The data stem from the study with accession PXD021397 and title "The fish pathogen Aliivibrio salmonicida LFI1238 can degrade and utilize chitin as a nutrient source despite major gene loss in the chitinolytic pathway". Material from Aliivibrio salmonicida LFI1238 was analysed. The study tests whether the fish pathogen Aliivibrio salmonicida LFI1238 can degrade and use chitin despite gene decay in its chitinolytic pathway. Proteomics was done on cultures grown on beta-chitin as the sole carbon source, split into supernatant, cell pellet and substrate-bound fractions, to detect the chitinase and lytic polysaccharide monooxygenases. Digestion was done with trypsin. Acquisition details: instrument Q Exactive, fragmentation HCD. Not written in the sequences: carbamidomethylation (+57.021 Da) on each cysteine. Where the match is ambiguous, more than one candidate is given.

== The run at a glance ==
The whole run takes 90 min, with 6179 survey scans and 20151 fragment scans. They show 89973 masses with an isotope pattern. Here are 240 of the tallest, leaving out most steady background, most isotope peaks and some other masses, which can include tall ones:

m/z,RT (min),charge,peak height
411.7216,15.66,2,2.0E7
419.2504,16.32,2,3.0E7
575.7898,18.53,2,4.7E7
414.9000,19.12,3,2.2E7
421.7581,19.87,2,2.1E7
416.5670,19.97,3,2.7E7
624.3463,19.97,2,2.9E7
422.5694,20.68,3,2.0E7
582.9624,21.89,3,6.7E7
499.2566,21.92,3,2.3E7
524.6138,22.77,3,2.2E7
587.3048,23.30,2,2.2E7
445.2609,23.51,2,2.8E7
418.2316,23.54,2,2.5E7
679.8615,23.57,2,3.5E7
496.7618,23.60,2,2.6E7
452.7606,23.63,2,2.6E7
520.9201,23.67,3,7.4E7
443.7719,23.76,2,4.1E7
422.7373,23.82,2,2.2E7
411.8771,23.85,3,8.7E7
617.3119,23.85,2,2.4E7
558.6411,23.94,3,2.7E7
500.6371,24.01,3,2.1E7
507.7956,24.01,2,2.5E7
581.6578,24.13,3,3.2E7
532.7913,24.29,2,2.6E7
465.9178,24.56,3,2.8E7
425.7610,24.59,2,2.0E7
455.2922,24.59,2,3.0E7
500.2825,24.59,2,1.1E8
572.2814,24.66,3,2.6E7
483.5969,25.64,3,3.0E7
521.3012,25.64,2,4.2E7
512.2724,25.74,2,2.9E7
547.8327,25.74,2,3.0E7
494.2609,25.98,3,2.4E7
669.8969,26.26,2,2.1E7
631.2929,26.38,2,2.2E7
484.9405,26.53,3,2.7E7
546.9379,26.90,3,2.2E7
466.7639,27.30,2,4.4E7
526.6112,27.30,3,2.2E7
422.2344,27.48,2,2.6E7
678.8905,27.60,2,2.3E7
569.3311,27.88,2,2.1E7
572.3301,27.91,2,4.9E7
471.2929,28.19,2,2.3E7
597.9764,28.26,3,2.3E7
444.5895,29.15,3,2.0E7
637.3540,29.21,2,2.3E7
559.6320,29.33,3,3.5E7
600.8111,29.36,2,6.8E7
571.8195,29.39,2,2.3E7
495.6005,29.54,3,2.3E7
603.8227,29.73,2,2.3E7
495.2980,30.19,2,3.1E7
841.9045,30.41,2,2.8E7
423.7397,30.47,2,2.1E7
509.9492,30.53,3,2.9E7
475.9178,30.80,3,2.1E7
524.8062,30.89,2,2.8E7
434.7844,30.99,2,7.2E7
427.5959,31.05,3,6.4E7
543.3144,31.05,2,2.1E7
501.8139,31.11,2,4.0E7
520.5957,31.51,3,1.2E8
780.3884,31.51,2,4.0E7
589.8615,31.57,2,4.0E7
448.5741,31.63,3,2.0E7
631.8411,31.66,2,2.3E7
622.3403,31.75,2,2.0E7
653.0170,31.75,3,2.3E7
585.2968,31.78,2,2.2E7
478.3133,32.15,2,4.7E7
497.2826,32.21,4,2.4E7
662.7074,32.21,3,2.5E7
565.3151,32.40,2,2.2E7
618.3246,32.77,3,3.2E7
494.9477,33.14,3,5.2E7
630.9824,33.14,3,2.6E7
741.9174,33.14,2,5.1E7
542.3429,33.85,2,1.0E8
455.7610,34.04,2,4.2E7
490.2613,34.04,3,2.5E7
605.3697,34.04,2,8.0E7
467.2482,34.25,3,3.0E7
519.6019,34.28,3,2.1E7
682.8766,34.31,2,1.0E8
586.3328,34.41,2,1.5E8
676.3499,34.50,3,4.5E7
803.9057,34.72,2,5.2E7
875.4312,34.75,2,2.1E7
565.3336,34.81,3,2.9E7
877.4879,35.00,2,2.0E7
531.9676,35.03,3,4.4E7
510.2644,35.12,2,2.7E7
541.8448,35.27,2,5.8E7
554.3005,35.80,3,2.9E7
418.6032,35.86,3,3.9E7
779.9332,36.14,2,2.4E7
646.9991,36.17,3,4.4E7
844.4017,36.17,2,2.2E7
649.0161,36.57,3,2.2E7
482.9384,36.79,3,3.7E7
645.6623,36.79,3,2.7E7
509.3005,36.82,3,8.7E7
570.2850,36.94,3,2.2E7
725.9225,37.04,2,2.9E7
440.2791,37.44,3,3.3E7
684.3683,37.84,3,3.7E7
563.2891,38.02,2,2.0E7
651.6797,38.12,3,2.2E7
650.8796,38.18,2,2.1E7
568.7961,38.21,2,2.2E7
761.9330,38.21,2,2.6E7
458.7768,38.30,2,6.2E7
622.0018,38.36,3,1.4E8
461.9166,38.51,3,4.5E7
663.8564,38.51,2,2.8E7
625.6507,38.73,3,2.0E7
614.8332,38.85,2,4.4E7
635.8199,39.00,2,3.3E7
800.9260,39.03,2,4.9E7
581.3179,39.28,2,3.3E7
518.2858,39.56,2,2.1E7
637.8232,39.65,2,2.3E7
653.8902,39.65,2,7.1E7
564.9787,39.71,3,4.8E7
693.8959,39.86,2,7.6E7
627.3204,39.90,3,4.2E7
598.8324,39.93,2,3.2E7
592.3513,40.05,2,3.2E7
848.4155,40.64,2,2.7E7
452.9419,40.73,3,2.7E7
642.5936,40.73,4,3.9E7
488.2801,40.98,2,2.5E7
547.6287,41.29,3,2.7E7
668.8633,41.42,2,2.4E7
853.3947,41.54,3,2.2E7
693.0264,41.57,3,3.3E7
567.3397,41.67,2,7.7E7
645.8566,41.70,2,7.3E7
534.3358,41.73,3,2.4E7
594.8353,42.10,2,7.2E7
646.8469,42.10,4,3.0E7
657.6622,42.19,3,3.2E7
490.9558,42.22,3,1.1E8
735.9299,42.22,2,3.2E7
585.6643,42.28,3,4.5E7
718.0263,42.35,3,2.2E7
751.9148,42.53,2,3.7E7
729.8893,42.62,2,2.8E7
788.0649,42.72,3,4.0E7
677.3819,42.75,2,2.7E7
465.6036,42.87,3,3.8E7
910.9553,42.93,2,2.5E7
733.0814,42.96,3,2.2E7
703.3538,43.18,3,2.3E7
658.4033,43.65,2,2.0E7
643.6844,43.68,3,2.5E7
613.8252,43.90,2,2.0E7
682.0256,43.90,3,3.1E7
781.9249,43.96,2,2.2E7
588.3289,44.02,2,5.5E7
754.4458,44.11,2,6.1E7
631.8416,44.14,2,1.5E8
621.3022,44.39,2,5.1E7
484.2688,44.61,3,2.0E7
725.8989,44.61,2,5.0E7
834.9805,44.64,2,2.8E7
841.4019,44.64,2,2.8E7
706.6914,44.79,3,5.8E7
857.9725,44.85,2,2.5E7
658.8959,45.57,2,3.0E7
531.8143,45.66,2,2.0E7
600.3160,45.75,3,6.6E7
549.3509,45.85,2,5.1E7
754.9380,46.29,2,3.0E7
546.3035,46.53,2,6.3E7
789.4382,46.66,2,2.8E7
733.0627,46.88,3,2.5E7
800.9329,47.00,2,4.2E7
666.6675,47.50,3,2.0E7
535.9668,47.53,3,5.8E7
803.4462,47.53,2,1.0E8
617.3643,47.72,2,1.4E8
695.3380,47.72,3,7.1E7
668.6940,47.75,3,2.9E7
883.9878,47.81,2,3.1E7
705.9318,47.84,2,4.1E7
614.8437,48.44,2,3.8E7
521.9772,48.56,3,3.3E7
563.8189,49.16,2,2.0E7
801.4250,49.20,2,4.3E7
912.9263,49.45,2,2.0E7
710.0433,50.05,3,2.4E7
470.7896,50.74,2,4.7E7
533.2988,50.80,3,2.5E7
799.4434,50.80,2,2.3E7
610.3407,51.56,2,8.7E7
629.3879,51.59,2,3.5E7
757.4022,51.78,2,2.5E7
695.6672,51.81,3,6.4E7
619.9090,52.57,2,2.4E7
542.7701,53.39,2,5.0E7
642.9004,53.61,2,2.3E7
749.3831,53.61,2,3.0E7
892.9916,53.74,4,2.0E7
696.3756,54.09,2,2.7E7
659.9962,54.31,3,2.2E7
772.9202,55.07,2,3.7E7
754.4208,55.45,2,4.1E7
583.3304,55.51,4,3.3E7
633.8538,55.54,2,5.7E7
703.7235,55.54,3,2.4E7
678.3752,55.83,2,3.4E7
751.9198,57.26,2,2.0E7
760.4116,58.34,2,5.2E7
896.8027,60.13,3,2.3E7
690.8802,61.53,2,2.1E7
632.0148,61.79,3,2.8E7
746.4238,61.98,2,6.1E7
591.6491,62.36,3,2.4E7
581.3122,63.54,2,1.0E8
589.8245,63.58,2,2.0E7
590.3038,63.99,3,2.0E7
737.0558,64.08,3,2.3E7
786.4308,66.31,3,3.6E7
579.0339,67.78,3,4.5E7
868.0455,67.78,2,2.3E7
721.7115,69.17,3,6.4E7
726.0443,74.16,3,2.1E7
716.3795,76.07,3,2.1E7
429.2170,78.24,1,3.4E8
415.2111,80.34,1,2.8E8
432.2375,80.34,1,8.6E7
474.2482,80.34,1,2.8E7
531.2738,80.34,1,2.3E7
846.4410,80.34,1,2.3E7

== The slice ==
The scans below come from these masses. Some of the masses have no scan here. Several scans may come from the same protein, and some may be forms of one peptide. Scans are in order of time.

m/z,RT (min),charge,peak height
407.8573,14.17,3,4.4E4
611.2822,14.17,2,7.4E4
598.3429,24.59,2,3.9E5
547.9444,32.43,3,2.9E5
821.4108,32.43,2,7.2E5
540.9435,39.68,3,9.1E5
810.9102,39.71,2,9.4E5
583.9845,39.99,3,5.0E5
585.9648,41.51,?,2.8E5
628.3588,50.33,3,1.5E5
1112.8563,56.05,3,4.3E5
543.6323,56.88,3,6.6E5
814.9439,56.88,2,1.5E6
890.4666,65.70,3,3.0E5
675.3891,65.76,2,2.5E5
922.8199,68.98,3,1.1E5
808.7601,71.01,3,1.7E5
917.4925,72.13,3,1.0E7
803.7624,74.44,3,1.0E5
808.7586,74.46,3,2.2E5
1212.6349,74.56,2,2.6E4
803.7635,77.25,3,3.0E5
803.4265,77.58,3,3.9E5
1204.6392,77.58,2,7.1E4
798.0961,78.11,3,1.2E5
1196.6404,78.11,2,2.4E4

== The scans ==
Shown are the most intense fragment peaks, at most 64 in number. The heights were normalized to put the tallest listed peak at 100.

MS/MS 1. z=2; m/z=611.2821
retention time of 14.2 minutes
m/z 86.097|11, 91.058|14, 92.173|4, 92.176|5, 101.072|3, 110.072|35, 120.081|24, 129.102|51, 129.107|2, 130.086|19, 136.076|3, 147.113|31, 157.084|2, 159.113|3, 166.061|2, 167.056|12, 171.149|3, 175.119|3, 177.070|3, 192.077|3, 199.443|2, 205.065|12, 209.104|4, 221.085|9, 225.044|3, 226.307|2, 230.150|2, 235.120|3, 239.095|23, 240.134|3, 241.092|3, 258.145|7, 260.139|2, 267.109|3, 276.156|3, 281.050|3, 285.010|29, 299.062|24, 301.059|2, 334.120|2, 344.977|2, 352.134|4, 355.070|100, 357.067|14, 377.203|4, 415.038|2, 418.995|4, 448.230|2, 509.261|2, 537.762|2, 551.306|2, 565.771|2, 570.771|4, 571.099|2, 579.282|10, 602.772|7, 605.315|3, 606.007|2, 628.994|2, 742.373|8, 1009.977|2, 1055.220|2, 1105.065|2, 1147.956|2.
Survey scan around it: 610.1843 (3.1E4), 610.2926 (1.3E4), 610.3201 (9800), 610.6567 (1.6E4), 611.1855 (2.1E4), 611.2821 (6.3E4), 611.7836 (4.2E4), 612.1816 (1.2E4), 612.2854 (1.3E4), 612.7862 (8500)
Candidates, best first:
1) M[+15.9949]GFQHDLTEK	99%
From: Negative modulator of initiation of replication (seqA, B6EHM3)
Peak labels: 86.10 is immonium L/I | 101.07 is immonium Q | 110.07 is immonium H | 120.08 is immonium F | 129.10 is y(1)-H2O | 130.09 is y(1)-NH3 | 147.11 is y(1) | 177.07 is a(2) | 205.07 is b(2) | 258.15 is y(2)-H2O | 276.16 is y(2) | 334.12 is b(3)-H2O | 352.13 is b(3) | 377.20 is y(3) | 537.76 is y(9)++ | 579.28 is precursor-CH4SO++ | 602.77 is precursor-NH3++ | 605.32 is y(5) | 742.37 is y(6)

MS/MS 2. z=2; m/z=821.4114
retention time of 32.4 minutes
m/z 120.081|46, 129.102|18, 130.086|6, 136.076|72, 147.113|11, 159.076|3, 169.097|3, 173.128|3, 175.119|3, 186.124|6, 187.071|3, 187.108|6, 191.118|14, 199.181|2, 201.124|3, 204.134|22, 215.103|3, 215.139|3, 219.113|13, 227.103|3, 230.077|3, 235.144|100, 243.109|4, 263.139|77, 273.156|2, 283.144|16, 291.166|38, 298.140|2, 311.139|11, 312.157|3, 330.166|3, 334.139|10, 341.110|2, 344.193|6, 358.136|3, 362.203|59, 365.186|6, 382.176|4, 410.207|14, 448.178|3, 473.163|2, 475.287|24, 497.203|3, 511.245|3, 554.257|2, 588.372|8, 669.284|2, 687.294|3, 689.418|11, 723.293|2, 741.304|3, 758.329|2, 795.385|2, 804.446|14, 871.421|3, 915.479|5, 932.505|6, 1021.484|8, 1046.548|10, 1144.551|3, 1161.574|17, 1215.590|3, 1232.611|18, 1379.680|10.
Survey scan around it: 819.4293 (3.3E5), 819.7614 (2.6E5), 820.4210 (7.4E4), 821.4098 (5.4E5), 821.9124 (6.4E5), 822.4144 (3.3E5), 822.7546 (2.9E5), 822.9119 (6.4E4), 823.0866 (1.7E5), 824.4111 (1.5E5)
Candidates, best first:
1) VYFADNQDTLIASGK	99%
From: Negative modulator of initiation of replication (seqA, B6EHM3)
Peak labels: 120.08 is immonium F | 129.10 is y(1)-H2O | 130.09 is y(1)-NH3 | 136.08 is immonium Y | 147.11 is y(1) | 159.08 is internal AS | 186.12 is y(2)-H2O | 187.07 is internal AD | 187.11 is y(2)-NH3 | 191.12 is internal FA-CO | 204.13 is y(2) | 215.14 is internal TL | 219.11 is internal FA | 230.08 is internal DN | 235.14 is a(2) | 243.11 is internal NQ | 263.14 is b(2) | 273.16 is y(3)-H2O | 283.14 is internal YF-CO | 291.17 is y(3) | 311.14 is internal YF | 312.16 is internal DTL-H2O | 330.17 is internal DTL | 334.14 is internal FAD | 344.19 is y(4)-H2O | 358.14 is internal DNQ | 362.20 is y(4) | 382.18 is internal YFA | 410.21 is b(3) | 473.16 is internal DNQD | 475.29 is y(5) | 497.20 is internal YFAD | 588.37 is y(6) | 689.42 is y(7) | 804.45 is y(8) | 915.48 is y(9)-NH3 | 932.51 is y(9) | 1046.55 is y(10) | 1144.55 is y(11)-NH3 | 1161.57 is y(11) | 1215.59 is y(12)-NH3 | 1232.61 is y(12) | 1379.68 is y(13)

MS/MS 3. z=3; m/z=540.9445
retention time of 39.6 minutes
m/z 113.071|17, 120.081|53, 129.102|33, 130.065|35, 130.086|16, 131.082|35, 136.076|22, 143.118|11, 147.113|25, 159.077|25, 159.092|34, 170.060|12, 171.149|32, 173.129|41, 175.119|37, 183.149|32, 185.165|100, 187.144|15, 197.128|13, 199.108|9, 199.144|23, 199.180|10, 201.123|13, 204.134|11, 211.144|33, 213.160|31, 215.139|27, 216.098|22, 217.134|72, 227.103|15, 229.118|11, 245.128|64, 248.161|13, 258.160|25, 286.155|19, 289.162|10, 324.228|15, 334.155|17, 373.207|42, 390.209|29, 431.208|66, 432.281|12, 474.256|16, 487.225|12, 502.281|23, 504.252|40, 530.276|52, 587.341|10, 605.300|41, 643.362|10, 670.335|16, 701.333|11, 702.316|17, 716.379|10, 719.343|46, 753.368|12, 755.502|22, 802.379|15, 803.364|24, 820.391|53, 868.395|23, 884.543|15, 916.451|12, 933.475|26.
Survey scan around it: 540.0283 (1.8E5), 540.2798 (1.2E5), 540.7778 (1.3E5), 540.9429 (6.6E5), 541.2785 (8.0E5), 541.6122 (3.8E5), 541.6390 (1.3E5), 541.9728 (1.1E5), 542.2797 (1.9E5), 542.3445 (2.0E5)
Candidates, best first:
1) GTPFWVITNTNTNR	99%
From: Negative modulator of initiation of replication (seqA, B6EHM3)
Peak labels: 120.08 is immonium F | 131.08 is a(2) | 159.08 is b(2) | 159.09 is immonium W | 175.12 is y(1) | 289.16 is y(2) | 390.21 is y(3) | 431.21 is internal PFW | 487.23 is y(4)-NH3 | 504.25 is y(4) | 530.28 is internal PFWV | 605.30 is y(5) | 643.36 is internal PFWVI | 670.34 is b(6)-H2O | 701.33 is y(6)-H2O | 702.32 is y(6)-NH3 | 719.34 is y(6) | 802.38 is y(7)-H2O | 803.36 is y(7)-NH3 | 820.39 is y(7) | 916.45 is y(8)-NH3 | 933.48 is y(8)
Apparently also in the isolation window: LVPLLQDQELTPEK, charge 3, m/z 541.64; its peaks: 147.11 is y(1) | 213.16 is b(2) | 373.21 is y(3) | 474.26 is y(4) | 587.34 is y(5) | 716.38 is y(6)

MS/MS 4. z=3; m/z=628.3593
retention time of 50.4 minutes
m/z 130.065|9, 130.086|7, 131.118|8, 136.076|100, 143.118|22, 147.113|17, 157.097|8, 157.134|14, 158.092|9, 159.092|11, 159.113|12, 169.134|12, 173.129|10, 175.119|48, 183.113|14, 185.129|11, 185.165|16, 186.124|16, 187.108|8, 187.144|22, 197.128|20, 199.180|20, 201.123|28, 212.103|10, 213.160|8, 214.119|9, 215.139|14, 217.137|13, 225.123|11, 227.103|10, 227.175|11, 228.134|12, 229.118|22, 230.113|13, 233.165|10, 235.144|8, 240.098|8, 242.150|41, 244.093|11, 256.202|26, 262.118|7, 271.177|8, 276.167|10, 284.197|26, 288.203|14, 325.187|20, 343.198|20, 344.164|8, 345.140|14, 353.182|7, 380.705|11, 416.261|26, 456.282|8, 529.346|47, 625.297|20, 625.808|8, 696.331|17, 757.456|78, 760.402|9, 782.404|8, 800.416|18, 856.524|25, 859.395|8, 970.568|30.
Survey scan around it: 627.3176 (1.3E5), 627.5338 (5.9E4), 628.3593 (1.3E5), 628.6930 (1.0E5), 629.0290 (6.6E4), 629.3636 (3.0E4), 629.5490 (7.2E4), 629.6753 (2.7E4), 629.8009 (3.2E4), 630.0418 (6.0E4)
Candidates, best first:
1) IQTLTQDLNVEVLQLR	99%
From: Nuclease SbcCD subunit D (sbcD, B6EKD3)
Peak labels: 158.09 is y(1)-NH3 | 175.12 is y(1) | 225.12 is b(2)-NH3 | 242.15 is b(2) | 271.18 is y(2)-NH3 | 288.20 is y(2) | 325.19 is b(3)-H2O | 343.20 is b(3) | 345.14 is internal TQD | 416.26 is y(3) | 456.28 is b(4) | 529.35 is y(4) | 757.46 is y(6) | 782.40 is b(7)-H2O | 800.42 is b(7) | 856.52 is y(7) | 970.57 is y(8)

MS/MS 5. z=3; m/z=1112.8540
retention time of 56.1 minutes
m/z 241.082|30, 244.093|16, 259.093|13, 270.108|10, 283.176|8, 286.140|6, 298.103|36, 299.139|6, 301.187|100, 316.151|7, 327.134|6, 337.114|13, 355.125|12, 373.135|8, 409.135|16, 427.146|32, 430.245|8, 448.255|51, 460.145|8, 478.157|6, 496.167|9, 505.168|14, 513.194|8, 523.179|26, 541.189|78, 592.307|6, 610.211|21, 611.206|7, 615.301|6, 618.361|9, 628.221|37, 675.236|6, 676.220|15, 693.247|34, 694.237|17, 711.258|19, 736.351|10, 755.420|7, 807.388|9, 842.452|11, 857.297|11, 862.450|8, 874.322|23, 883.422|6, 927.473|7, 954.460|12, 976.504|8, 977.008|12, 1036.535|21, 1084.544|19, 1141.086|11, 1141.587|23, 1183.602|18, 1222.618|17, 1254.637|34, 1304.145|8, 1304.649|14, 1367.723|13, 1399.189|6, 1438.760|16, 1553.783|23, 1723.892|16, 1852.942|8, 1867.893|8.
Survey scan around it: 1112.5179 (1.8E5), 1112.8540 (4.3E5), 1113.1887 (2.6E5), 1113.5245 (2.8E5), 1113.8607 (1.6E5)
Candidates, best first: no peptide assigned

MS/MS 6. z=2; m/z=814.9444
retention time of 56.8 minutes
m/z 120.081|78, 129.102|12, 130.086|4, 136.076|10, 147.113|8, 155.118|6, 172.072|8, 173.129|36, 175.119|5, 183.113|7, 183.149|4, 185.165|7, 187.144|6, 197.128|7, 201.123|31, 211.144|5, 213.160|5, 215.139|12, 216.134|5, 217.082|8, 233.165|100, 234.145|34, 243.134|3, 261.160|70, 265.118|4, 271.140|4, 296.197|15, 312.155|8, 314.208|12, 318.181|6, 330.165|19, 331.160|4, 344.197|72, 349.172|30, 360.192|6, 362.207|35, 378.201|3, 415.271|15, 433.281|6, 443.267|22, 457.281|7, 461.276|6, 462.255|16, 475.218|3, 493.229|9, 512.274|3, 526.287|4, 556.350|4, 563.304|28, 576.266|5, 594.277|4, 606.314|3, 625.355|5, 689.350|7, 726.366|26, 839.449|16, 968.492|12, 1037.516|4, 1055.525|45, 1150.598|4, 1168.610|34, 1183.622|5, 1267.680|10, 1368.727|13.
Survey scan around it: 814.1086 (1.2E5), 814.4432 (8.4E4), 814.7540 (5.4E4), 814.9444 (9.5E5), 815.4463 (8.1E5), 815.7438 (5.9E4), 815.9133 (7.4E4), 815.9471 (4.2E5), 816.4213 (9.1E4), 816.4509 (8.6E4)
Candidates, best first:
1) FLTVLSELYTIDSK	99%
From: Negative modulator of initiation of replication (seqA, B6EHM3)
Peak labels: 120.08 is immonium F | 129.10 is y(1)-H2O | 130.09 is y(1)-NH3 | 136.08 is immonium Y | 147.11 is y(1) | 173.13 is internal TV-CO | 183.11 is internal TV-H2O | 185.17 is internal VL-CO | 187.14 is internal LT-CO | 197.13 is internal LT-H2O | 201.12 is internal TV | 213.16 is internal VL | 215.14 is internal LT | 216.13 is y(2)-H2O | 217.08 is internal SE | 233.17 is a(2) | 234.15 is y(2) | 243.13 is internal EL | 261.16 is b(2) | 265.12 is internal YT | 296.20 is internal LTV-H2O | 312.16 is internal LSE-H2O | 314.21 is internal LTV | 330.17 is internal LSE | 331.16 is y(3)-H2O | 344.20 is b(3)-H2O | 349.17 is y(3) | 360.19 is internal LYT-H2O | 362.21 is b(3) | 378.20 is internal LYT | 433.28 is a(4) | 443.27 is b(4)-H2O | 461.28 is b(4) | 462.26 is y(4) | 493.23 is internal SELY | 556.35 is b(5)-H2O | 563.30 is y(5) | 726.37 is y(6) | 839.45 is y(7) | 968.49 is y(8) | 1037.52 is y(9)-H2O | 1055.53 is y(9) | 1150.60 is y(10)-H2O | 1168.61 is y(10) | 1267.68 is y(11) | 1368.73 is y(12)

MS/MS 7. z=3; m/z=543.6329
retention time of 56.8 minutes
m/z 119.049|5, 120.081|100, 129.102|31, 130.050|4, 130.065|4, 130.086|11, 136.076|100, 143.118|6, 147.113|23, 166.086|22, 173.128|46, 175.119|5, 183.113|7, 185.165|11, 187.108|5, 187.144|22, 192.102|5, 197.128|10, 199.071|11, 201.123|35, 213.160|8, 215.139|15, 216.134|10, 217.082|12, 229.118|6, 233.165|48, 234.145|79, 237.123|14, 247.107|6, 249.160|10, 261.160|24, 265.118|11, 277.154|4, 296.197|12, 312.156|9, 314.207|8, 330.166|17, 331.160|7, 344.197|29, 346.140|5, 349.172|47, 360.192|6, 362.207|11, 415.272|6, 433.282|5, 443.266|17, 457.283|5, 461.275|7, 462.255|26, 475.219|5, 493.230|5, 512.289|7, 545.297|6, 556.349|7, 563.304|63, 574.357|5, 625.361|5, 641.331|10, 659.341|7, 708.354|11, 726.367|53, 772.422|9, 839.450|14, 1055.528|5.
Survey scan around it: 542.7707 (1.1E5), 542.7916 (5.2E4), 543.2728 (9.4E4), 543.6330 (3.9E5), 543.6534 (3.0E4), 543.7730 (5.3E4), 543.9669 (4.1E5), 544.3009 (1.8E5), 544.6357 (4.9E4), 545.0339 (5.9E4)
Same neutral mass as scan 6, at another charge and at about the same time. The peaks in common include scan 6's y(1), y(2), y(3), y(4), y(5), y(6), y(7) and y(9).
Candidates, best first:
1) FLTVLSELYTIDSK	99%
From: Negative modulator of initiation of replication (seqA, B6EHM3)
Peak labels: 120.08 is immonium F | 129.10 is y(1)-H2O | 130.09 is y(1)-NH3 | 136.08 is immonium Y | 147.11 is y(1) | 166.09 is y(3)-H2O++ | 173.13 is internal TV-CO | 183.11 is internal TV-H2O | 185.17 is internal VL-CO | 187.14 is internal LT-CO | 197.13 is internal LT-H2O | 199.07 is internal SE-H2O | 201.12 is internal TV | 213.16 is internal VL | 215.14 is internal LT | 216.13 is y(2)-H2O | 217.08 is internal SE | 229.12 is internal ID | 233.17 is a(2) | 234.15 is y(2) | 237.12 is internal YT-CO | 247.11 is internal YT-H2O | 249.16 is internal LY-CO | 261.16 is b(2) | 265.12 is internal YT | 277.15 is internal LY | 296.20 is internal LTV-H2O | 312.16 is internal LSE-H2O | 314.21 is internal LTV | 330.17 is internal LSE | 331.16 is y(3)-H2O | 344.20 is b(3)-H2O | 349.17 is y(3) | 362.21 is b(3) | 433.28 is a(4) | 443.27 is b(4)-H2O | 461.28 is b(4) | 462.26 is y(4) | 493.23 is internal SELY | 545.30 is y(5)-H2O | 556.35 is b(5)-H2O | 563.30 is y(5) | 574.36 is b(5) | 708.35 is y(6)-H2O | 726.37 is y(6) | 772.42 is b(7)-H2O | 839.45 is y(7) | 1055.53 is y(9)

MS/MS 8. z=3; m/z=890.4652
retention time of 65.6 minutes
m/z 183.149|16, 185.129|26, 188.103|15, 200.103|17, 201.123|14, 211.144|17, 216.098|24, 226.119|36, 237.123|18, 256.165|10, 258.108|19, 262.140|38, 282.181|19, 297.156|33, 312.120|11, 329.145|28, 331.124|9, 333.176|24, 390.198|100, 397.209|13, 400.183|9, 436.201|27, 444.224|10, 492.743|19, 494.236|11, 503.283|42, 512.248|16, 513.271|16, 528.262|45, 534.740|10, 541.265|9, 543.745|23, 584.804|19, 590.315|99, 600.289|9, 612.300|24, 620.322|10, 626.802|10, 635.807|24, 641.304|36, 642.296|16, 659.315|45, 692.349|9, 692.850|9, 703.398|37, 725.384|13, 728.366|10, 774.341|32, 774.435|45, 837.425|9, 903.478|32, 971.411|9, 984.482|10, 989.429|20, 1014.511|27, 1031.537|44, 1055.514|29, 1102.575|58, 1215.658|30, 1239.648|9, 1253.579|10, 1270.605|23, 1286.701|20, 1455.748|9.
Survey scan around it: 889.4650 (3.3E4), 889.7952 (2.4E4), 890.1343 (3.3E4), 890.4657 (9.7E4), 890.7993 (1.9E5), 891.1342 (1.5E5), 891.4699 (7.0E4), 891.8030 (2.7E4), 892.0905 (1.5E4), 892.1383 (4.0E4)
Candidates, best first:
1) NTPQAFSQDPLALALAQEAISIGADK	99%
From: Transmembrane protein (VSAL_II1014, B6ESS1)
Peak labels: 183.15 is internal PL-CO | 185.13 is internal LA | 188.10 is a(2) | 200.10 is internal QA | 201.12 is internal IS | 211.14 is internal PL | 216.10 is b(2) | 226.12 is internal PQ | 256.17 is internal ALA | 258.11 is internal QE | 262.14 is y(2) | 282.18 is internal PLA | 297.16 is internal PQA | 329.15 is internal AQE | 331.12 is internal SQD | 333.18 is y(3) | 390.20 is y(4) | 397.21 is internal DPLA | 400.18 is internal AQEA | 444.22 is internal PQAF | 494.24 is b(5)-H2O | 503.28 is y(5) | 512.25 is b(5) | 590.32 is y(6) | 641.30 is b(6)-H2O | 659.32 is b(6) | 703.40 is y(7) | 774.44 is y(8) | 903.48 is y(9) | 989.43 is b(9) | 1014.51 is y(10)-NH3 | 1031.54 is y(10) | 1102.58 is y(11) | 1215.66 is y(12) | 1253.58 is b(12)-NH3 | 1270.61 is b(12) | 1286.70 is y(13)

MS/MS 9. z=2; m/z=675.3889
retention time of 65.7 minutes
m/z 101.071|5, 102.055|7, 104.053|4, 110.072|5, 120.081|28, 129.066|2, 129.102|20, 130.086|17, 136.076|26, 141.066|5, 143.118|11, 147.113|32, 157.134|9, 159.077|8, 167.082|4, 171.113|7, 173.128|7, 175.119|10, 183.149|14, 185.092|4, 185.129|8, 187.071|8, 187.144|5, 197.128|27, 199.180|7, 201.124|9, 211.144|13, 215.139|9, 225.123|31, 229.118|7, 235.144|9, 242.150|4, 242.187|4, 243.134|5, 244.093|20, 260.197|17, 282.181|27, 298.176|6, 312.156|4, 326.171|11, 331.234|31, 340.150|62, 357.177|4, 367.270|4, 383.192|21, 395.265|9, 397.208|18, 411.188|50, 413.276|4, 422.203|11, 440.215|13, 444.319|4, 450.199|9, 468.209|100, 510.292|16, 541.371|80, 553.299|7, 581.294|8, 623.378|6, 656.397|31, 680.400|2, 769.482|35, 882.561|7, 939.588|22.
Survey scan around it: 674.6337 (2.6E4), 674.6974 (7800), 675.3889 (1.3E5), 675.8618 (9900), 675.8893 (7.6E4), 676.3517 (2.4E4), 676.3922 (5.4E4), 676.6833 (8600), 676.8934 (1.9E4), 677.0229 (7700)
Candidates, best first:
1) [-17.0265]-QLDAGLIDPIALK	99%
From: O-antigen ligase WaaL (waaL, B6EPB7)
Peak labels: 101.07 is immonium Q | 129.07 is internal AG | 129.10 is y(1)-H2O | 130.09 is y(1)-NH3 | 143.12 is internal GL-CO | 147.11 is y(1) | 157.13 is internal IA-CO | 159.08 is internal DA-CO | 171.11 is internal GL | 183.15 is internal PI-CO | 185.13 is internal IA | 187.07 is internal DA | 197.13 is a(2) | 201.12 is internal LD-CO | 211.14 is internal PI | 225.12 is b(2) | 229.12 is internal LD | 242.15 is internal AGL | 242.19 is y(2)-H2O | 244.09 is internal DAG | 260.20 is y(2) | 282.18 is internal PIA | 312.16 is a(3) | 326.17 is internal IDP | 331.23 is y(3) | 340.15 is b(3) | 357.18 is internal LDAG | 383.19 is a(4) | 395.27 is internal PIAL | 397.21 is internal DPIA | 411.19 is b(4) | 440.22 is a(5) | 444.32 is y(4) | 450.20 is b(5)-H2O | 468.21 is b(5) | 541.37 is y(5) | 553.30 is a(6) | 581.29 is b(6) | 656.40 is y(6) | 769.48 is y(7) | 882.56 is y(8) | 939.59 is y(9)

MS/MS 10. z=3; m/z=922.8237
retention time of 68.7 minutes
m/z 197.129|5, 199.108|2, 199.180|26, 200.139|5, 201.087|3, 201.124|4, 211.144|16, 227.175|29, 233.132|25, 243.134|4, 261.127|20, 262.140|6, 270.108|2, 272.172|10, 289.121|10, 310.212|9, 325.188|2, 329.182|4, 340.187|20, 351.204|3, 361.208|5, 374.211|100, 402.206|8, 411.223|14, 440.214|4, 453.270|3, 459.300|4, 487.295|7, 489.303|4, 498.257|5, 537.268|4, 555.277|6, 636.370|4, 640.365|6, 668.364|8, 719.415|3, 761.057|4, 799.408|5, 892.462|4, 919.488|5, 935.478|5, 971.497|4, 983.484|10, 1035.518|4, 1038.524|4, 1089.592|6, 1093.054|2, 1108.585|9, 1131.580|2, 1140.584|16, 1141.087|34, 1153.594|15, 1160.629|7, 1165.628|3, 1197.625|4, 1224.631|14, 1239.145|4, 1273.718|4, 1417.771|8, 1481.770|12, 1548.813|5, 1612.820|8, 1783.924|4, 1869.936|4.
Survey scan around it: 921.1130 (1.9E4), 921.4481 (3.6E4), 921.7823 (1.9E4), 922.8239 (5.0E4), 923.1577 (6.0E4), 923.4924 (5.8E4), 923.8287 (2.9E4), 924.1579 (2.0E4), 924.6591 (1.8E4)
Candidates, best first:
1) IIM[+15.9949]LPLEASGLMGSIAGIAEM[+15.9949]FKVDK	99%
From: Protein QmcA (VSAL_II0280, B6EQQ6)
Peak labels: 199.18 is a(2) | 201.09 is internal EA | 201.12 is internal SI | 211.14 is internal LP | 227.18 is b(2) | 233.13 is internal IM[+15.9949]-CO | 243.13 is internal LE | 261.13 is internal IM[+15.9949] | 262.14 is y(2) | 310.21 is b(3)-CH4SO | 329.18 is internal ASGL | 340.19 is internal PLE | 361.21 is y(3) | 374.21 is b(3) | 411.22 is internal PLEA | 453.27 is internal LPLE | 459.30 is a(4) | 487.30 is b(4) | 489.30 is y(4) | 498.26 is internal PLEAS | 555.28 is internal PLEASG | 636.37 is y(5) | 919.49 is y(8)-CH4SO | 935.48 is y(18)++ | 983.48 is y(8) | 1035.52 is y(20)++ | 1089.59 is y(10)-CH4SO | 1108.59 is y(22)-CH4SO++ | 1131.58 is y(22)-H2O++ | 1140.58 is y(22)++ | 1141.09 is y(22)++ isotope | 1153.59 is y(10) | 1160.63 is y(11)-CH4SO | 1224.63 is y(11) | 1273.72 is y(12)-CH4SO | 1417.77 is y(14)-CH4SO | 1481.77 is y(14) | 1548.81 is y(15)-CH4SO | 1612.82 is y(15) | 1869.94 is y(18)

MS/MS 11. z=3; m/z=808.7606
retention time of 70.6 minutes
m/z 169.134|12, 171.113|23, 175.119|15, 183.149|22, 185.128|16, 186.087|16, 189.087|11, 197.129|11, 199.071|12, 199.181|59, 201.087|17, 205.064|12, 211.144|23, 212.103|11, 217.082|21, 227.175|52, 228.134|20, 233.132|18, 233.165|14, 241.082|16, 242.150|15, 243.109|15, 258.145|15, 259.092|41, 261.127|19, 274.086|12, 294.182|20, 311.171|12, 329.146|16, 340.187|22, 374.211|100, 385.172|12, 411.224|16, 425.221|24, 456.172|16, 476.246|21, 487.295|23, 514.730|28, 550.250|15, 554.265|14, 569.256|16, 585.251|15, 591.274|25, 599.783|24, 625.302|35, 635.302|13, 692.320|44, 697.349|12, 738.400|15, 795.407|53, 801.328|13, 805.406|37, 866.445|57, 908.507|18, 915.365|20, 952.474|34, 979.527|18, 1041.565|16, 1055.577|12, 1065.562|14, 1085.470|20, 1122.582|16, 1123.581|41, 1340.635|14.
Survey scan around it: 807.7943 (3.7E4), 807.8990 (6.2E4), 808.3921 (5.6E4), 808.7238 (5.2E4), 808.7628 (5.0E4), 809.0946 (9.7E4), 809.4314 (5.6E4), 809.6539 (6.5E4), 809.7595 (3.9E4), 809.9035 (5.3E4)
Compared with scan 10, the neutral mass is about 342.19 Da lighter. The peaks in common include that scan's b(2), b(3) and b(4). Moved by the same mass: scan 10's y(5) to 294.18 (y(2) here).
Candidates, best first:
1) IIM[+15.9949]LPLEASGLM[+15.9949]GSIAGIAEMFK	99%
From: Protein QmcA (VSAL_II0280, B6EQQ6)
Peak labels: 199.18 is a(2) | 227.18 is b(2) | 242.15 is internal IAG | 258.15 is internal SGL | 294.18 is y(2) | 340.19 is internal PLE | 374.21 is b(3) | 411.22 is internal PLEA | 425.22 is y(3) | 487.30 is b(4) | 554.27 is y(4) | 625.30 is y(5) | 795.41 is y(7) | 866.45 is y(8) | 979.53 is y(9) | 1041.57 is b(10) | 1123.58 is y(11)

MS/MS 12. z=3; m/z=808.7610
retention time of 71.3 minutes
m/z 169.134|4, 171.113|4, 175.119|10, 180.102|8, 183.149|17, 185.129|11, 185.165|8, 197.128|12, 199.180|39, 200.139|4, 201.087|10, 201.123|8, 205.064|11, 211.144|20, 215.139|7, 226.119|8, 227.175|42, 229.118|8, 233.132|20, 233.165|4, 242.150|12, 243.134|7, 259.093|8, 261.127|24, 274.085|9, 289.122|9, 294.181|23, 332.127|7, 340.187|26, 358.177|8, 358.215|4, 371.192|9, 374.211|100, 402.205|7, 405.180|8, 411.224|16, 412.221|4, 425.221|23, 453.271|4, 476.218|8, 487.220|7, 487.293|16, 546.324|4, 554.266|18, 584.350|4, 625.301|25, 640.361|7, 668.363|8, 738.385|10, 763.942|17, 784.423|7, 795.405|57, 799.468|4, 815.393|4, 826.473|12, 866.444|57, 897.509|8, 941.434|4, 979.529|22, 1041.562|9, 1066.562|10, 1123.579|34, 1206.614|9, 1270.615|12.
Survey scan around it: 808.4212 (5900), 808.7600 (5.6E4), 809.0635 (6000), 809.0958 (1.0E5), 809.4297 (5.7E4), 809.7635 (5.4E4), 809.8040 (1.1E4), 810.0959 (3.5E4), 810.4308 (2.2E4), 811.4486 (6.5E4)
Same precursor as scan 11. Shared peaks include that scan's y(2), y(3), y(4), y(5), y(7), y(8), y(9) and y(11).
Candidates, best first:
1) IIM[+15.9949]LPLEASGLM[+15.9949]GSIAGIAEMFK	99%
From: Protein QmcA (VSAL_II0280, B6EQQ6)
Peak labels: 171.11 is internal GL | 183.15 is internal LP-CO | 185.13 is internal IA | 199.18 is a(2) | 201.09 is internal EA | 201.12 is internal SI | 205.06 is internal M[+15.9949]G | 211.14 is internal LP | 215.14 is internal LE-CO | 227.18 is b(2) | 233.13 is internal IM[+15.9949]-CO | 242.15 is internal IAG | 243.13 is internal LE | 261.13 is internal IM[+15.9949] | 294.18 is y(2) | 332.13 is internal AEM | 340.19 is internal PLE | 358.18 is internal M[+15.9949]LP | 371.19 is internal GIAE | 374.21 is b(3) | 405.18 is internal SGLM[+15.9949] | 411.22 is internal PLEA | 425.22 is y(3) | 453.27 is internal LPLE | 487.29 is b(4) | 554.27 is y(4) | 584.35 is b(5) | 625.30 is y(5) | 738.39 is y(6) | 795.41 is y(7) | 826.47 is b(7) | 866.44 is y(8) | 897.51 is b(8) | 979.53 is y(9) | 1041.56 is b(10) | 1066.56 is y(10) | 1123.58 is y(11) | 1206.61 is y(12)-CH4SO | 1270.62 is y(12)

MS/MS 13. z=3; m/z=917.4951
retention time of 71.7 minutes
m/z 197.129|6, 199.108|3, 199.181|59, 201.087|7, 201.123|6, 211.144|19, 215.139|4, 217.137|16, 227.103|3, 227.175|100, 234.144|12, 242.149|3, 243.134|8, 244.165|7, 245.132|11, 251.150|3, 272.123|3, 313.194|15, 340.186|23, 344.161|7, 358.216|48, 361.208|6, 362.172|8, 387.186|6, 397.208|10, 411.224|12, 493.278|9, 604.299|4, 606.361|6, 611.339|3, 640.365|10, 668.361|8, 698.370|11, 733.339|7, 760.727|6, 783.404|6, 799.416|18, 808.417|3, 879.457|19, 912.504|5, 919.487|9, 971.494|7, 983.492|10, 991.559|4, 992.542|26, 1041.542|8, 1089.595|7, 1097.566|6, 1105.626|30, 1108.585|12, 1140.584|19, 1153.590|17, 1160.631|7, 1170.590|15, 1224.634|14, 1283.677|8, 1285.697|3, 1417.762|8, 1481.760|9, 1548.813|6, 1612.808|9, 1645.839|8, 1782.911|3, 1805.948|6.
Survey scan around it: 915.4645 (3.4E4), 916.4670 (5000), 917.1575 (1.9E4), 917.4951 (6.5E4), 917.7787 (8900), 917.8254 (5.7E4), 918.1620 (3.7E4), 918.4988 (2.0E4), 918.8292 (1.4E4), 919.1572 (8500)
Relative to scan 10, the neutral mass is about 15.99 Da lighter. The peaks in common include that scan's b(2), y(3), y(8), y(10), y(11), y(14), y(15) and y(22)++. Shifted by that mass: scan 10's b(3) to 358.22.
Candidates, best first:
1) IIMLPLEASGLMGSIAGIAEM[+15.9949]FKVDK	90%
From: Protein QmcA (VSAL_II0280, B6EQQ6)
Peak labels: 199.18 is a(2) | 227.18 is b(2) | 242.15 is internal IAG | 340.19 is internal PLE | 358.22 is b(3) | 361.21 is y(3) | 411.22 is internal PLEA | 604.30 is y(11)-NH3++ | 783.40 is y(6) | 919.49 is y(8)-CH4SO | 983.49 is y(8) | 1089.60 is y(10)-CH4SO | 1108.59 is y(22)-CH4SO++ | 1140.58 is y(22)++ | 1153.59 is y(10) | 1160.63 is y(11)-CH4SO | 1224.63 is y(11) | 1417.76 is y(14)-CH4SO | 1481.76 is y(14) | 1548.81 is y(15)-CH4SO | 1612.81 is y(15) | 1782.91 is y(17) | 1805.95 is y(18)-CH4SO
Apparently also in the isolation window: HLLEISDALLPTYLEEITSTLYSK, charge 3, m/z 917.16; its peaks: 234.14 is y(2) | 251.15 is b(2) | 397.21 is y(3) | 493.28 is b(4) | 606.36 is b(5) | 611.34 is y(5) | 698.37 is y(6) | 799.42 is y(7) | 808.42 is b(7) | 879.46 is b(8) | 912.50 is y(8) | 992.54 is b(9) | 1041.54 is y(9) | 1105.63 is b(10) | 1170.59 is y(10) | 1283.68 is y(11)

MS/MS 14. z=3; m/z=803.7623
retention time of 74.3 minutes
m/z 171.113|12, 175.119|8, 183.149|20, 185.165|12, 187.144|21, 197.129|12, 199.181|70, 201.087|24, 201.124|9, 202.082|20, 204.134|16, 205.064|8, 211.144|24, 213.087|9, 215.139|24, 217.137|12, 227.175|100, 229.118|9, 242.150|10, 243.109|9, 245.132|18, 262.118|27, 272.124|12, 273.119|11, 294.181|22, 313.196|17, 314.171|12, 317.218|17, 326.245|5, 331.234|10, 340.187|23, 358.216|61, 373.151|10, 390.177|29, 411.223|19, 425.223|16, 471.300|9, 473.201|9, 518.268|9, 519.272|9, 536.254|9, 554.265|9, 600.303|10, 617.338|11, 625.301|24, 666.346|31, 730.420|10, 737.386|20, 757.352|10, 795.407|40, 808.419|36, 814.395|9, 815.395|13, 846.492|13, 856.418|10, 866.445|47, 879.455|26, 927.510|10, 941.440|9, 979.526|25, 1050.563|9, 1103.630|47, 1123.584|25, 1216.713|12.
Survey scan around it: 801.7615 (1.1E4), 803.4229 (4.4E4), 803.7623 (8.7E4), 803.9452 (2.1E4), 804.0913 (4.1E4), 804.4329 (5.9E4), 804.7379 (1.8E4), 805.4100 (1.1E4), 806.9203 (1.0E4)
Candidates, best first:
1) IIMLPLEASGLM[+15.9949]GSIAGIAEMFK with an M+1 precursor	99%
From: Protein QmcA (VSAL_II0280, B6EQQ6)
Peak labels: 199.18 is a(2) | 227.18 is b(2) | 242.15 is internal IAG | 294.18 is y(2) | 314.17 is internal LEA | 340.19 is internal PLE | 358.22 is b(3) | 411.22 is internal PLEA | 425.22 is y(3) | 471.30 is b(4) | 536.25 is y(4)-H2O | 554.27 is y(4) | 625.30 is y(5) | 795.41 is y(7) | 866.45 is y(8) | 979.53 is y(9) | 1123.58 is y(11)

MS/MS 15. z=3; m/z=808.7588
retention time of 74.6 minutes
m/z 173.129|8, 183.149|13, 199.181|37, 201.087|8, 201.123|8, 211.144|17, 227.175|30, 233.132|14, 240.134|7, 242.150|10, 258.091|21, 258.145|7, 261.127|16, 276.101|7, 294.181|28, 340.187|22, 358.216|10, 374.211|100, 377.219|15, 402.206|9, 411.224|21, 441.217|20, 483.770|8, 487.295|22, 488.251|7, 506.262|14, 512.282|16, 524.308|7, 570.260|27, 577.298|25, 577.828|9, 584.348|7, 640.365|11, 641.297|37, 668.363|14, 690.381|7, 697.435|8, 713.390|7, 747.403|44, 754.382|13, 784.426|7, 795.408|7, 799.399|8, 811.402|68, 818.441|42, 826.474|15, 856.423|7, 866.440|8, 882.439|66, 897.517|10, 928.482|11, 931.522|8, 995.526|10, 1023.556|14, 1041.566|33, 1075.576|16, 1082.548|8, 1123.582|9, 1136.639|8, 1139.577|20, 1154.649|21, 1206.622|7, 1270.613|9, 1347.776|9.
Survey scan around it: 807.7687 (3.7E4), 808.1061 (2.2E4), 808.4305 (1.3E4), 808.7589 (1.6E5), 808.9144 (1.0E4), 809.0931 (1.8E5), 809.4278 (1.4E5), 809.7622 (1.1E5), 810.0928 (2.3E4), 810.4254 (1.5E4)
Same precursor as scan 11, but 4 min later. A modification may sit on another residue here, which would move the fragments between the two sites. Shared peaks include that scan's b(2), b(3), b(4), b(10) and y(2).
Candidates, best first:
1) IIM[+15.9949]LPLEASGLMGSIAGIAEM[+15.9949]FK	99%
From: Protein QmcA (VSAL_II0280, B6EQQ6)
Peak labels: 173.13 is internal SI-CO | 183.15 is internal LP-CO | 199.18 is a(2) | 201.09 is internal EA | 201.12 is internal SI | 211.14 is internal LP | 227.18 is b(2) | 233.13 is internal IM[+15.9949]-CO | 240.13 is internal SGL-H2O | 242.15 is internal IAG | 258.09 is internal MGS-H2O | 258.15 is internal SGL | 261.13 is internal IM[+15.9949] | 276.10 is internal MGS | 294.18 is y(2) | 340.19 is internal PLE | 374.21 is b(3) | 377.22 is y(3)-CH4SO | 411.22 is internal PLEA | 441.22 is y(3) | 487.30 is b(4) | 506.26 is y(4)-CH4SO | 570.26 is y(4) | 577.30 is y(5)-CH4SO | 584.35 is b(5) | 641.30 is y(5) | 690.38 is y(6)-CH4SO | 697.44 is b(6) | 747.40 is y(7)-CH4SO | 754.38 is y(6) | 811.40 is y(7) | 818.44 is y(8)-CH4SO | 826.47 is b(7) | 882.44 is y(8) | 897.52 is b(8) | 931.52 is y(9)-CH4SO | 995.53 is y(9) | 1023.56 is b(10)-H2O | 1041.57 is b(10) | 1075.58 is y(11)-CH4SO | 1082.55 is y(10) | 1136.64 is b(11)-H2O | 1139.58 is y(11) | 1154.65 is b(11) | 1206.62 is y(12)-CH4SO | 1270.61 is y(12)

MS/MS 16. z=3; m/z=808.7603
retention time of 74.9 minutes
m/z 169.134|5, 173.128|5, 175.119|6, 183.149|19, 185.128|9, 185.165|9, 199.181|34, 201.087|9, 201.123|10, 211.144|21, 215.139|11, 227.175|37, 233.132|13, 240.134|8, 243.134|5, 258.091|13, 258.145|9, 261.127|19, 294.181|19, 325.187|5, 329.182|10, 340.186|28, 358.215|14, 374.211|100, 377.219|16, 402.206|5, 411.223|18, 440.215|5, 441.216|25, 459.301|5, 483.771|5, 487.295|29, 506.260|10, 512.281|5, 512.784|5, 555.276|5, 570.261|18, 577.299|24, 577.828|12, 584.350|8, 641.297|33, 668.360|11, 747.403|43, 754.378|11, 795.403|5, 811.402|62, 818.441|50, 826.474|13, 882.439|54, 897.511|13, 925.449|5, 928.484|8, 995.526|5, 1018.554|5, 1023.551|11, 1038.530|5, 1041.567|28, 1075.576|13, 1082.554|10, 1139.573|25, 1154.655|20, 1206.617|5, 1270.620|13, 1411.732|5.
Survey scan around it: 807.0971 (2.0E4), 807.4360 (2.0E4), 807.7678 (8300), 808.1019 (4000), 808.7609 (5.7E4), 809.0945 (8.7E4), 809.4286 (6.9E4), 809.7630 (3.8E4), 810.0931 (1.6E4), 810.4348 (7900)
The same precursor as scan 11, but 4 min later. A modification may sit on another residue here, which would move the fragments between the two sites. Recurring here: scan 11's b(2), b(3), b(4), b(10) and y(2).
Candidates, best first:
1) IIM[+15.9949]LPLEASGLMGSIAGIAEM[+15.9949]FK	99%
From: Protein QmcA (VSAL_II0280, B6EQQ6)
Peak labels: 173.13 is internal SI-CO | 183.15 is internal LP-CO | 185.13 is internal IA | 199.18 is a(2) | 201.09 is internal EA | 201.12 is internal SI | 211.14 is internal LP | 215.14 is internal LE-CO | 227.18 is b(2) | 233.13 is internal IM[+15.9949]-CO | 240.13 is internal SGL-H2O | 243.13 is internal LE | 258.15 is internal SGL | 261.13 is internal IM[+15.9949] | 294.18 is y(2) | 329.18 is internal ASGL | 340.19 is internal PLE | 374.21 is b(3) | 377.22 is y(3)-CH4SO | 411.22 is internal PLEA | 441.22 is y(3) | 459.30 is a(4) | 487.30 is b(4) | 506.26 is y(4)-CH4SO | 555.28 is internal PLEASG | 570.26 is y(4) | 577.30 is y(5)-CH4SO | 584.35 is b(5) | 641.30 is y(5) | 747.40 is y(7)-CH4SO | 754.38 is y(6) | 811.40 is y(7) | 818.44 is y(8)-CH4SO | 826.47 is b(7) | 882.44 is y(8) | 897.51 is b(8) | 995.53 is y(9) | 1018.55 is y(10)-CH4SO | 1023.55 is b(10)-H2O | 1041.57 is b(10) | 1075.58 is y(11)-CH4SO | 1082.55 is y(10) | 1139.57 is y(11) | 1154.66 is b(11) | 1206.62 is y(12)-CH4SO | 1270.62 is y(12) | 1411.73 is b(14)-H2O

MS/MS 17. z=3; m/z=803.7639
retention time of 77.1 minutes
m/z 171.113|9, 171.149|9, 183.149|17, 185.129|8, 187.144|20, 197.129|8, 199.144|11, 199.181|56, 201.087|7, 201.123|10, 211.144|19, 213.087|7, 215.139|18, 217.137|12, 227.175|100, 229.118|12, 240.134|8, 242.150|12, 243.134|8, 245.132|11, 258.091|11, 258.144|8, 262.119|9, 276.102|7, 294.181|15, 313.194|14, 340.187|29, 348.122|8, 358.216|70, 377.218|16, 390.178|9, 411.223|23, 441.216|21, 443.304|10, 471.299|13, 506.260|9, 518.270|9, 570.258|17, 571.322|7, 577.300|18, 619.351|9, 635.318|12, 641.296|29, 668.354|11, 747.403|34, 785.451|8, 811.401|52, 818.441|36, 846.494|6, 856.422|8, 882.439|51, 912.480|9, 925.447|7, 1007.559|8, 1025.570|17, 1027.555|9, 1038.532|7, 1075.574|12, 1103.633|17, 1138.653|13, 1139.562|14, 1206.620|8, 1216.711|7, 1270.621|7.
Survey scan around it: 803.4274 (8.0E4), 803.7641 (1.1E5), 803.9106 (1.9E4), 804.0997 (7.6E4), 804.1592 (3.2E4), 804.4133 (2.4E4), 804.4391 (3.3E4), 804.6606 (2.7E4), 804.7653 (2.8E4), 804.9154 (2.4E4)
Candidates, best first:
1) IIMLPLEASGLMGSIAGIAEM[+15.9949]FK with an M+1 precursor	99%
From: Protein QmcA (VSAL_II0280, B6EQQ6)
Peak labels: 171.11 is internal GL | 183.15 is internal LP-CO | 185.13 is internal IA | 199.18 is a(2) | 201.09 is internal EA | 201.12 is internal SI | 211.14 is internal LP | 215.14 is internal LE-CO | 217.14 is internal IM-CO | 227.18 is b(2) | 240.13 is internal SGL-H2O | 242.15 is internal IAG | 243.13 is internal LE | 245.13 is internal IM | 258.09 is internal MGS-H2O | 258.14 is internal SGL | 276.10 is internal MGS | 294.18 is y(2) | 340.19 is internal PLE | 348.12 is internal AEM[+15.9949] | 358.22 is b(3) | 377.22 is y(3)-CH4SO | 411.22 is internal PLEA | 441.22 is y(3) | 443.30 is a(4) | 471.30 is b(4) | 506.26 is y(4)-CH4SO | 570.26 is y(4) | 577.30 is y(5)-CH4SO | 641.30 is y(5) | 747.40 is y(7)-CH4SO | 811.40 is y(7) | 818.44 is y(8)-CH4SO | 882.44 is y(8) | 1007.56 is b(10)-H2O | 1025.57 is b(10) | 1075.57 is y(11)-CH4SO | 1138.65 is b(11) | 1206.62 is y(12)-CH4SO | 1270.62 is y(12)

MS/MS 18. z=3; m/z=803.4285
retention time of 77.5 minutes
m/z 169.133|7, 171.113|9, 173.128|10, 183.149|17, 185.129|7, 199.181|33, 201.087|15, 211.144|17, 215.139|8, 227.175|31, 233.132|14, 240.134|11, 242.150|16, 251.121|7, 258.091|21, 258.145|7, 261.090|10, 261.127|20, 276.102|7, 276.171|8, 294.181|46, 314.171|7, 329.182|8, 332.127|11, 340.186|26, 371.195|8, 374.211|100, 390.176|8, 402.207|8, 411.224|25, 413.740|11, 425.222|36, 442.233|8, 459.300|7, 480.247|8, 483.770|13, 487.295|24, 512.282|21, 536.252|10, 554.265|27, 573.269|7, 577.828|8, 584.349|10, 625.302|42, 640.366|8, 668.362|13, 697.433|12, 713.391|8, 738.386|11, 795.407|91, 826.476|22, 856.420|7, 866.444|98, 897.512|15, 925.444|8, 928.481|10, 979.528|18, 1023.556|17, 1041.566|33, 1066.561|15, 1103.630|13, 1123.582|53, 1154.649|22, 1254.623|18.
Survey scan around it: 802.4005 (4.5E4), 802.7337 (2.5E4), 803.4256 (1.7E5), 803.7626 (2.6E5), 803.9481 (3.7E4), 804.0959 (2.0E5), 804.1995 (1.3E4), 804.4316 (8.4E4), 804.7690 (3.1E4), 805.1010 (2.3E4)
Relative to scan 15, this peptide measures about 15.99 Da lighter. Recurring here: that scan's b(4), b(5), b(6), b(7), b(8), b(10), b(11) and y(2). Shifted by that mass: that scan's y(3) to 425.22, y(4) to 554.27, y(5) to 625.30, y(6) to 738.39, y(7) to 795.41.
Candidates, best first:
1) IIM[+15.9949]LPLEASGLMGSIAGIAEMFK	99%
From: Protein QmcA (VSAL_II0280, B6EQQ6)
Peak labels: 171.11 is internal GL | 183.15 is internal LP-CO | 185.13 is internal IA | 199.18 is a(2) | 201.09 is internal EA | 211.14 is internal LP | 227.18 is b(2) | 233.13 is internal IM[+15.9949]-CO | 240.13 is internal SGL-H2O | 242.15 is internal IAG | 258.09 is internal MGS-H2O | 258.15 is internal SGL | 261.09 is internal EM | 261.13 is internal IM[+15.9949] | 276.10 is internal MGS | 276.17 is y(2)-H2O | 294.18 is y(2) | 314.17 is internal LEA | 329.18 is internal ASGL | 332.13 is internal AEM | 340.19 is internal PLE | 371.20 is internal GIAE | 374.21 is b(3) | 411.22 is internal PLEA | 425.22 is y(3) | 459.30 is a(4) | 487.30 is b(4) | 536.25 is y(4)-H2O | 554.27 is y(4) | 584.35 is b(5) | 625.30 is y(5) | 697.43 is b(6) | 738.39 is y(6) | 795.41 is y(7) | 826.48 is b(7) | 856.42 is y(17)++ | 866.44 is y(8) | 897.51 is b(8) | 979.53 is y(9) | 1023.56 is b(10)-H2O | 1041.57 is b(10) | 1066.56 is y(10) | 1123.58 is y(11) | 1154.65 is b(11) | 1254.62 is y(12)

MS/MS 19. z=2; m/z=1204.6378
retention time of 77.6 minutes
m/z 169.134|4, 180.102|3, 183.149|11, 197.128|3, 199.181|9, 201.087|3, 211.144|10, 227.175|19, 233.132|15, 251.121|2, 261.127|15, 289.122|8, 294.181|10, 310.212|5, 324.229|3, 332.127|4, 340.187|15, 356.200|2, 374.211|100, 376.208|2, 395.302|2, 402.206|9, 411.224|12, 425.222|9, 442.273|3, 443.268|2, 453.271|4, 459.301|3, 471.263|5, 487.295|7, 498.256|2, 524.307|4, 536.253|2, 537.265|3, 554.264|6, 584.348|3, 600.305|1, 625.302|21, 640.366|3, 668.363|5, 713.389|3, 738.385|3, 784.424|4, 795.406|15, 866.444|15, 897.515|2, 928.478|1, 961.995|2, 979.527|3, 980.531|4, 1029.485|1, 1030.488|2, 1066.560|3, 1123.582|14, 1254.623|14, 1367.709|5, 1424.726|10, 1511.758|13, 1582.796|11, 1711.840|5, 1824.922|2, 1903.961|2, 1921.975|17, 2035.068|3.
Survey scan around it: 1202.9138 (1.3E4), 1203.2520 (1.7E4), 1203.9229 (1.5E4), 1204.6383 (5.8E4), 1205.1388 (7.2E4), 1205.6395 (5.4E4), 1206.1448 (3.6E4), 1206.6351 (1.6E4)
The same neutral mass as scan 18, in a different charge state and at about the same time. The peaks in common include scan 18's y(5), y(6), y(7), y(8), y(9), y(10), y(11) and y(12).
Candidates, best first:
1) IIM[+15.9949]LPLEASGLMGSIAGIAEMFK	99%
From: Protein QmcA (VSAL_II0280, B6EQQ6)
Peak labels: 183.15 is internal LP-CO | 199.18 is a(2) | 201.09 is internal EA | 211.14 is internal LP | 227.18 is b(2) | 233.13 is internal IM[+15.9949]-CO | 261.13 is internal IM[+15.9949] | 294.18 is y(2) | 310.21 is b(3)-CH4SO | 324.23 is internal LPL | 332.13 is internal AEM | 340.19 is internal PLE | 356.20 is b(3)-H2O | 374.21 is b(3) | 411.22 is internal PLEA | 425.22 is y(3) | 453.27 is internal LPLE | 459.30 is a(4) | 471.26 is internal IM[+15.9949]LP | 487.30 is b(4) | 498.26 is internal PLEAS | 536.25 is y(4)-H2O | 554.26 is y(4) | 584.35 is b(5) | 625.30 is y(5) | 738.39 is y(6) | 795.41 is y(7) | 866.44 is y(8) | 897.52 is b(8) | 979.53 is y(9) | 1066.56 is y(10) | 1123.58 is y(11) | 1254.62 is y(12) | 1367.71 is y(13) | 1424.73 is y(14) | 1511.76 is y(15) | 1582.80 is y(16) | 1711.84 is y(17) | 1824.92 is y(18) | 1903.96 is y(19)-H2O | 1921.98 is y(19) | 2035.07 is y(20)

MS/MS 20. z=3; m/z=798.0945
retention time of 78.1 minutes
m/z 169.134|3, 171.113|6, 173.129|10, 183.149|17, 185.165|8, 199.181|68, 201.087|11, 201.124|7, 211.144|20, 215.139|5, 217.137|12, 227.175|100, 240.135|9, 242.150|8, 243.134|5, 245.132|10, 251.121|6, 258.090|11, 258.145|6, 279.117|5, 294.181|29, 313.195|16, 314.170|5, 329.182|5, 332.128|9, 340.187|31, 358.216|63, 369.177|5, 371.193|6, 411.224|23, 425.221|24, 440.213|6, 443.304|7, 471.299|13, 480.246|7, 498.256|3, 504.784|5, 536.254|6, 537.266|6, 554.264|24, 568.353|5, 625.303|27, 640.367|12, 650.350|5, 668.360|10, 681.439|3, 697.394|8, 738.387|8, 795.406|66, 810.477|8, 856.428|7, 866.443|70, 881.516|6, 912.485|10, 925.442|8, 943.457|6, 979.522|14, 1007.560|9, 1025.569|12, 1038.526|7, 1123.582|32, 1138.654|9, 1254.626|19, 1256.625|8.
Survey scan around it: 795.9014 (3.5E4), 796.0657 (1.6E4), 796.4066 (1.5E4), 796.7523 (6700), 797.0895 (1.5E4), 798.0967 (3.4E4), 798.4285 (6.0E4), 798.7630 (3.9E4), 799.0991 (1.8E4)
Relative to scan 19, this peptide measures about 16.00 Da lighter. Recurring here: scan 19's y(4), y(5), y(6), y(7), y(8), y(9), y(11) and y(12). Moved by the same mass: that scan's b(3) to 358.22, b(4) to 471.30, b(5) to 568.35, b(8) to 881.52.
Candidates, best first:
1) IIMLPLEASGLMGSIAGIAEMFK	99%
From: Protein QmcA (VSAL_II0280, B6EQQ6)
Peak labels: 171.11 is internal GL | 173.13 is internal SI-CO | 183.15 is internal LP-CO | 199.18 is a(2) | 201.09 is internal EA | 201.12 is internal SI | 211.14 is internal LP | 215.14 is internal LE-CO | 217.14 is internal IM-CO | 227.18 is b(2) | 240.14 is internal SGL-H2O | 242.15 is internal IAG | 243.13 is internal LE | 245.13 is internal IM | 251.12 is internal MF-CO | 258.15 is internal SGL | 279.12 is internal MF | 294.18 is y(2) | 314.17 is internal LEA | 329.18 is internal ASGL | 332.13 is internal AEM | 340.19 is internal PLE | 358.22 is b(3) | 371.19 is internal GIAE | 411.22 is internal PLEA | 425.22 is y(3) | 443.30 is a(4) | 471.30 is b(4) | 498.26 is internal PLEAS | 536.25 is y(4)-H2O | 554.26 is y(4) | 568.35 is b(5) | 625.30 is y(5) | 681.44 is b(6) | 738.39 is y(6) | 795.41 is y(7) | 810.48 is b(7) | 856.43 is y(17)++ | 866.44 is y(8) | 881.52 is b(8) | 979.52 is y(9) | 1007.56 is b(10)-H2O | 1025.57 is b(10) | 1123.58 is y(11) | 1138.65 is b(11) | 1254.63 is y(12)

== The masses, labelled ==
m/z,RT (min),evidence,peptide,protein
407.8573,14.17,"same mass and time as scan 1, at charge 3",M[+15.9949]GFQHDLTEK,seqA
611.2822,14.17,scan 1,M[+15.9949]GFQHDLTEK,seqA
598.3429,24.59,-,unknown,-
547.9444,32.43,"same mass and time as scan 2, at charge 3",VYFADNQDTLIASGK,seqA
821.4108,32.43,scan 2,VYFADNQDTLIASGK,seqA
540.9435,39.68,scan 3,GTPFWVITNTNTNR,seqA
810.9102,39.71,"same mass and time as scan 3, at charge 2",GTPFWVITNTNTNR,seqA
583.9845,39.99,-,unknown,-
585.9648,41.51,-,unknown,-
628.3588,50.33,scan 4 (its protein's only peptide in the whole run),IQTLTQDLNVEVLQLR,sbcD (rests on one peptide)
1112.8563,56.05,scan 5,unknown,-
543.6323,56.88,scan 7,FLTVLSELYTIDSK,seqA
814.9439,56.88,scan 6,FLTVLSELYTIDSK,seqA
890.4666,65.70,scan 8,NTPQAFSQDPLALALAQEAISIGADK,Transmembrane protein (B6ESS1)
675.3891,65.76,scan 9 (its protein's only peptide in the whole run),[-17.0265]-QLDAGLIDPIALK,waaL (rests on one peptide)
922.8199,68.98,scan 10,IIM[+15.9949]LPLEASGLMGSIAGIAEM[+15.9949]FKVDK,Protein QmcA (B6EQQ6)
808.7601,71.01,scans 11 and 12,IIM[+15.9949]LPLEASGLM[+15.9949]GSIAGIAEMFK,Protein QmcA (B6EQQ6)
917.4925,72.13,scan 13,IIMLPLEASGLMGSIAGIAEM[+15.9949]FKVDK,Protein QmcA (B6EQQ6)
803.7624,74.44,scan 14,IIMLPLEASGLM[+15.9949]GSIAGIAEMFK with an M+1 precursor,Protein QmcA (B6EQQ6)
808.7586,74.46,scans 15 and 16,IIM[+15.9949]LPLEASGLMGSIAGIAEM[+15.9949]FK,Protein QmcA (B6EQQ6)
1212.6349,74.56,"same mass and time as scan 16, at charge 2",IIM[+15.9949]LPLEASGLMGSIAGIAEM[+15.9949]FK,Protein QmcA (B6EQQ6)
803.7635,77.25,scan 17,IIMLPLEASGLMGSIAGIAEM[+15.9949]FK with an M+1 precursor,Protein QmcA (B6EQQ6)
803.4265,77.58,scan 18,IIM[+15.9949]LPLEASGLMGSIAGIAEMFK,Protein QmcA (B6EQQ6)
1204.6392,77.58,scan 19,IIM[+15.9949]LPLEASGLMGSIAGIAEMFK,Protein QmcA (B6EQQ6)
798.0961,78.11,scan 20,IIMLPLEASGLMGSIAGIAEMFK,Protein QmcA (B6EQQ6)
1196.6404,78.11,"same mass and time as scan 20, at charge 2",IIMLPLEASGLMGSIAGIAEMFK,Protein QmcA (B6EQQ6)

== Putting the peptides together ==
- Scans 1, 2, 3, 6 and 7: 4 peptides of Negative modulator of initiation of replication (seqA, B6EHM3). These scans cover residues 91-104, 118-132, 141-154 and 166-175 of its 180 residues.
- Scans 10, 11, 12, 13, 14, 15, 16, 17, 18, 19 and 20: 2 peptides of Protein QmcA (VSAL_II0280, B6EQQ6). These scans cover residues 278-303 of its 307 residues.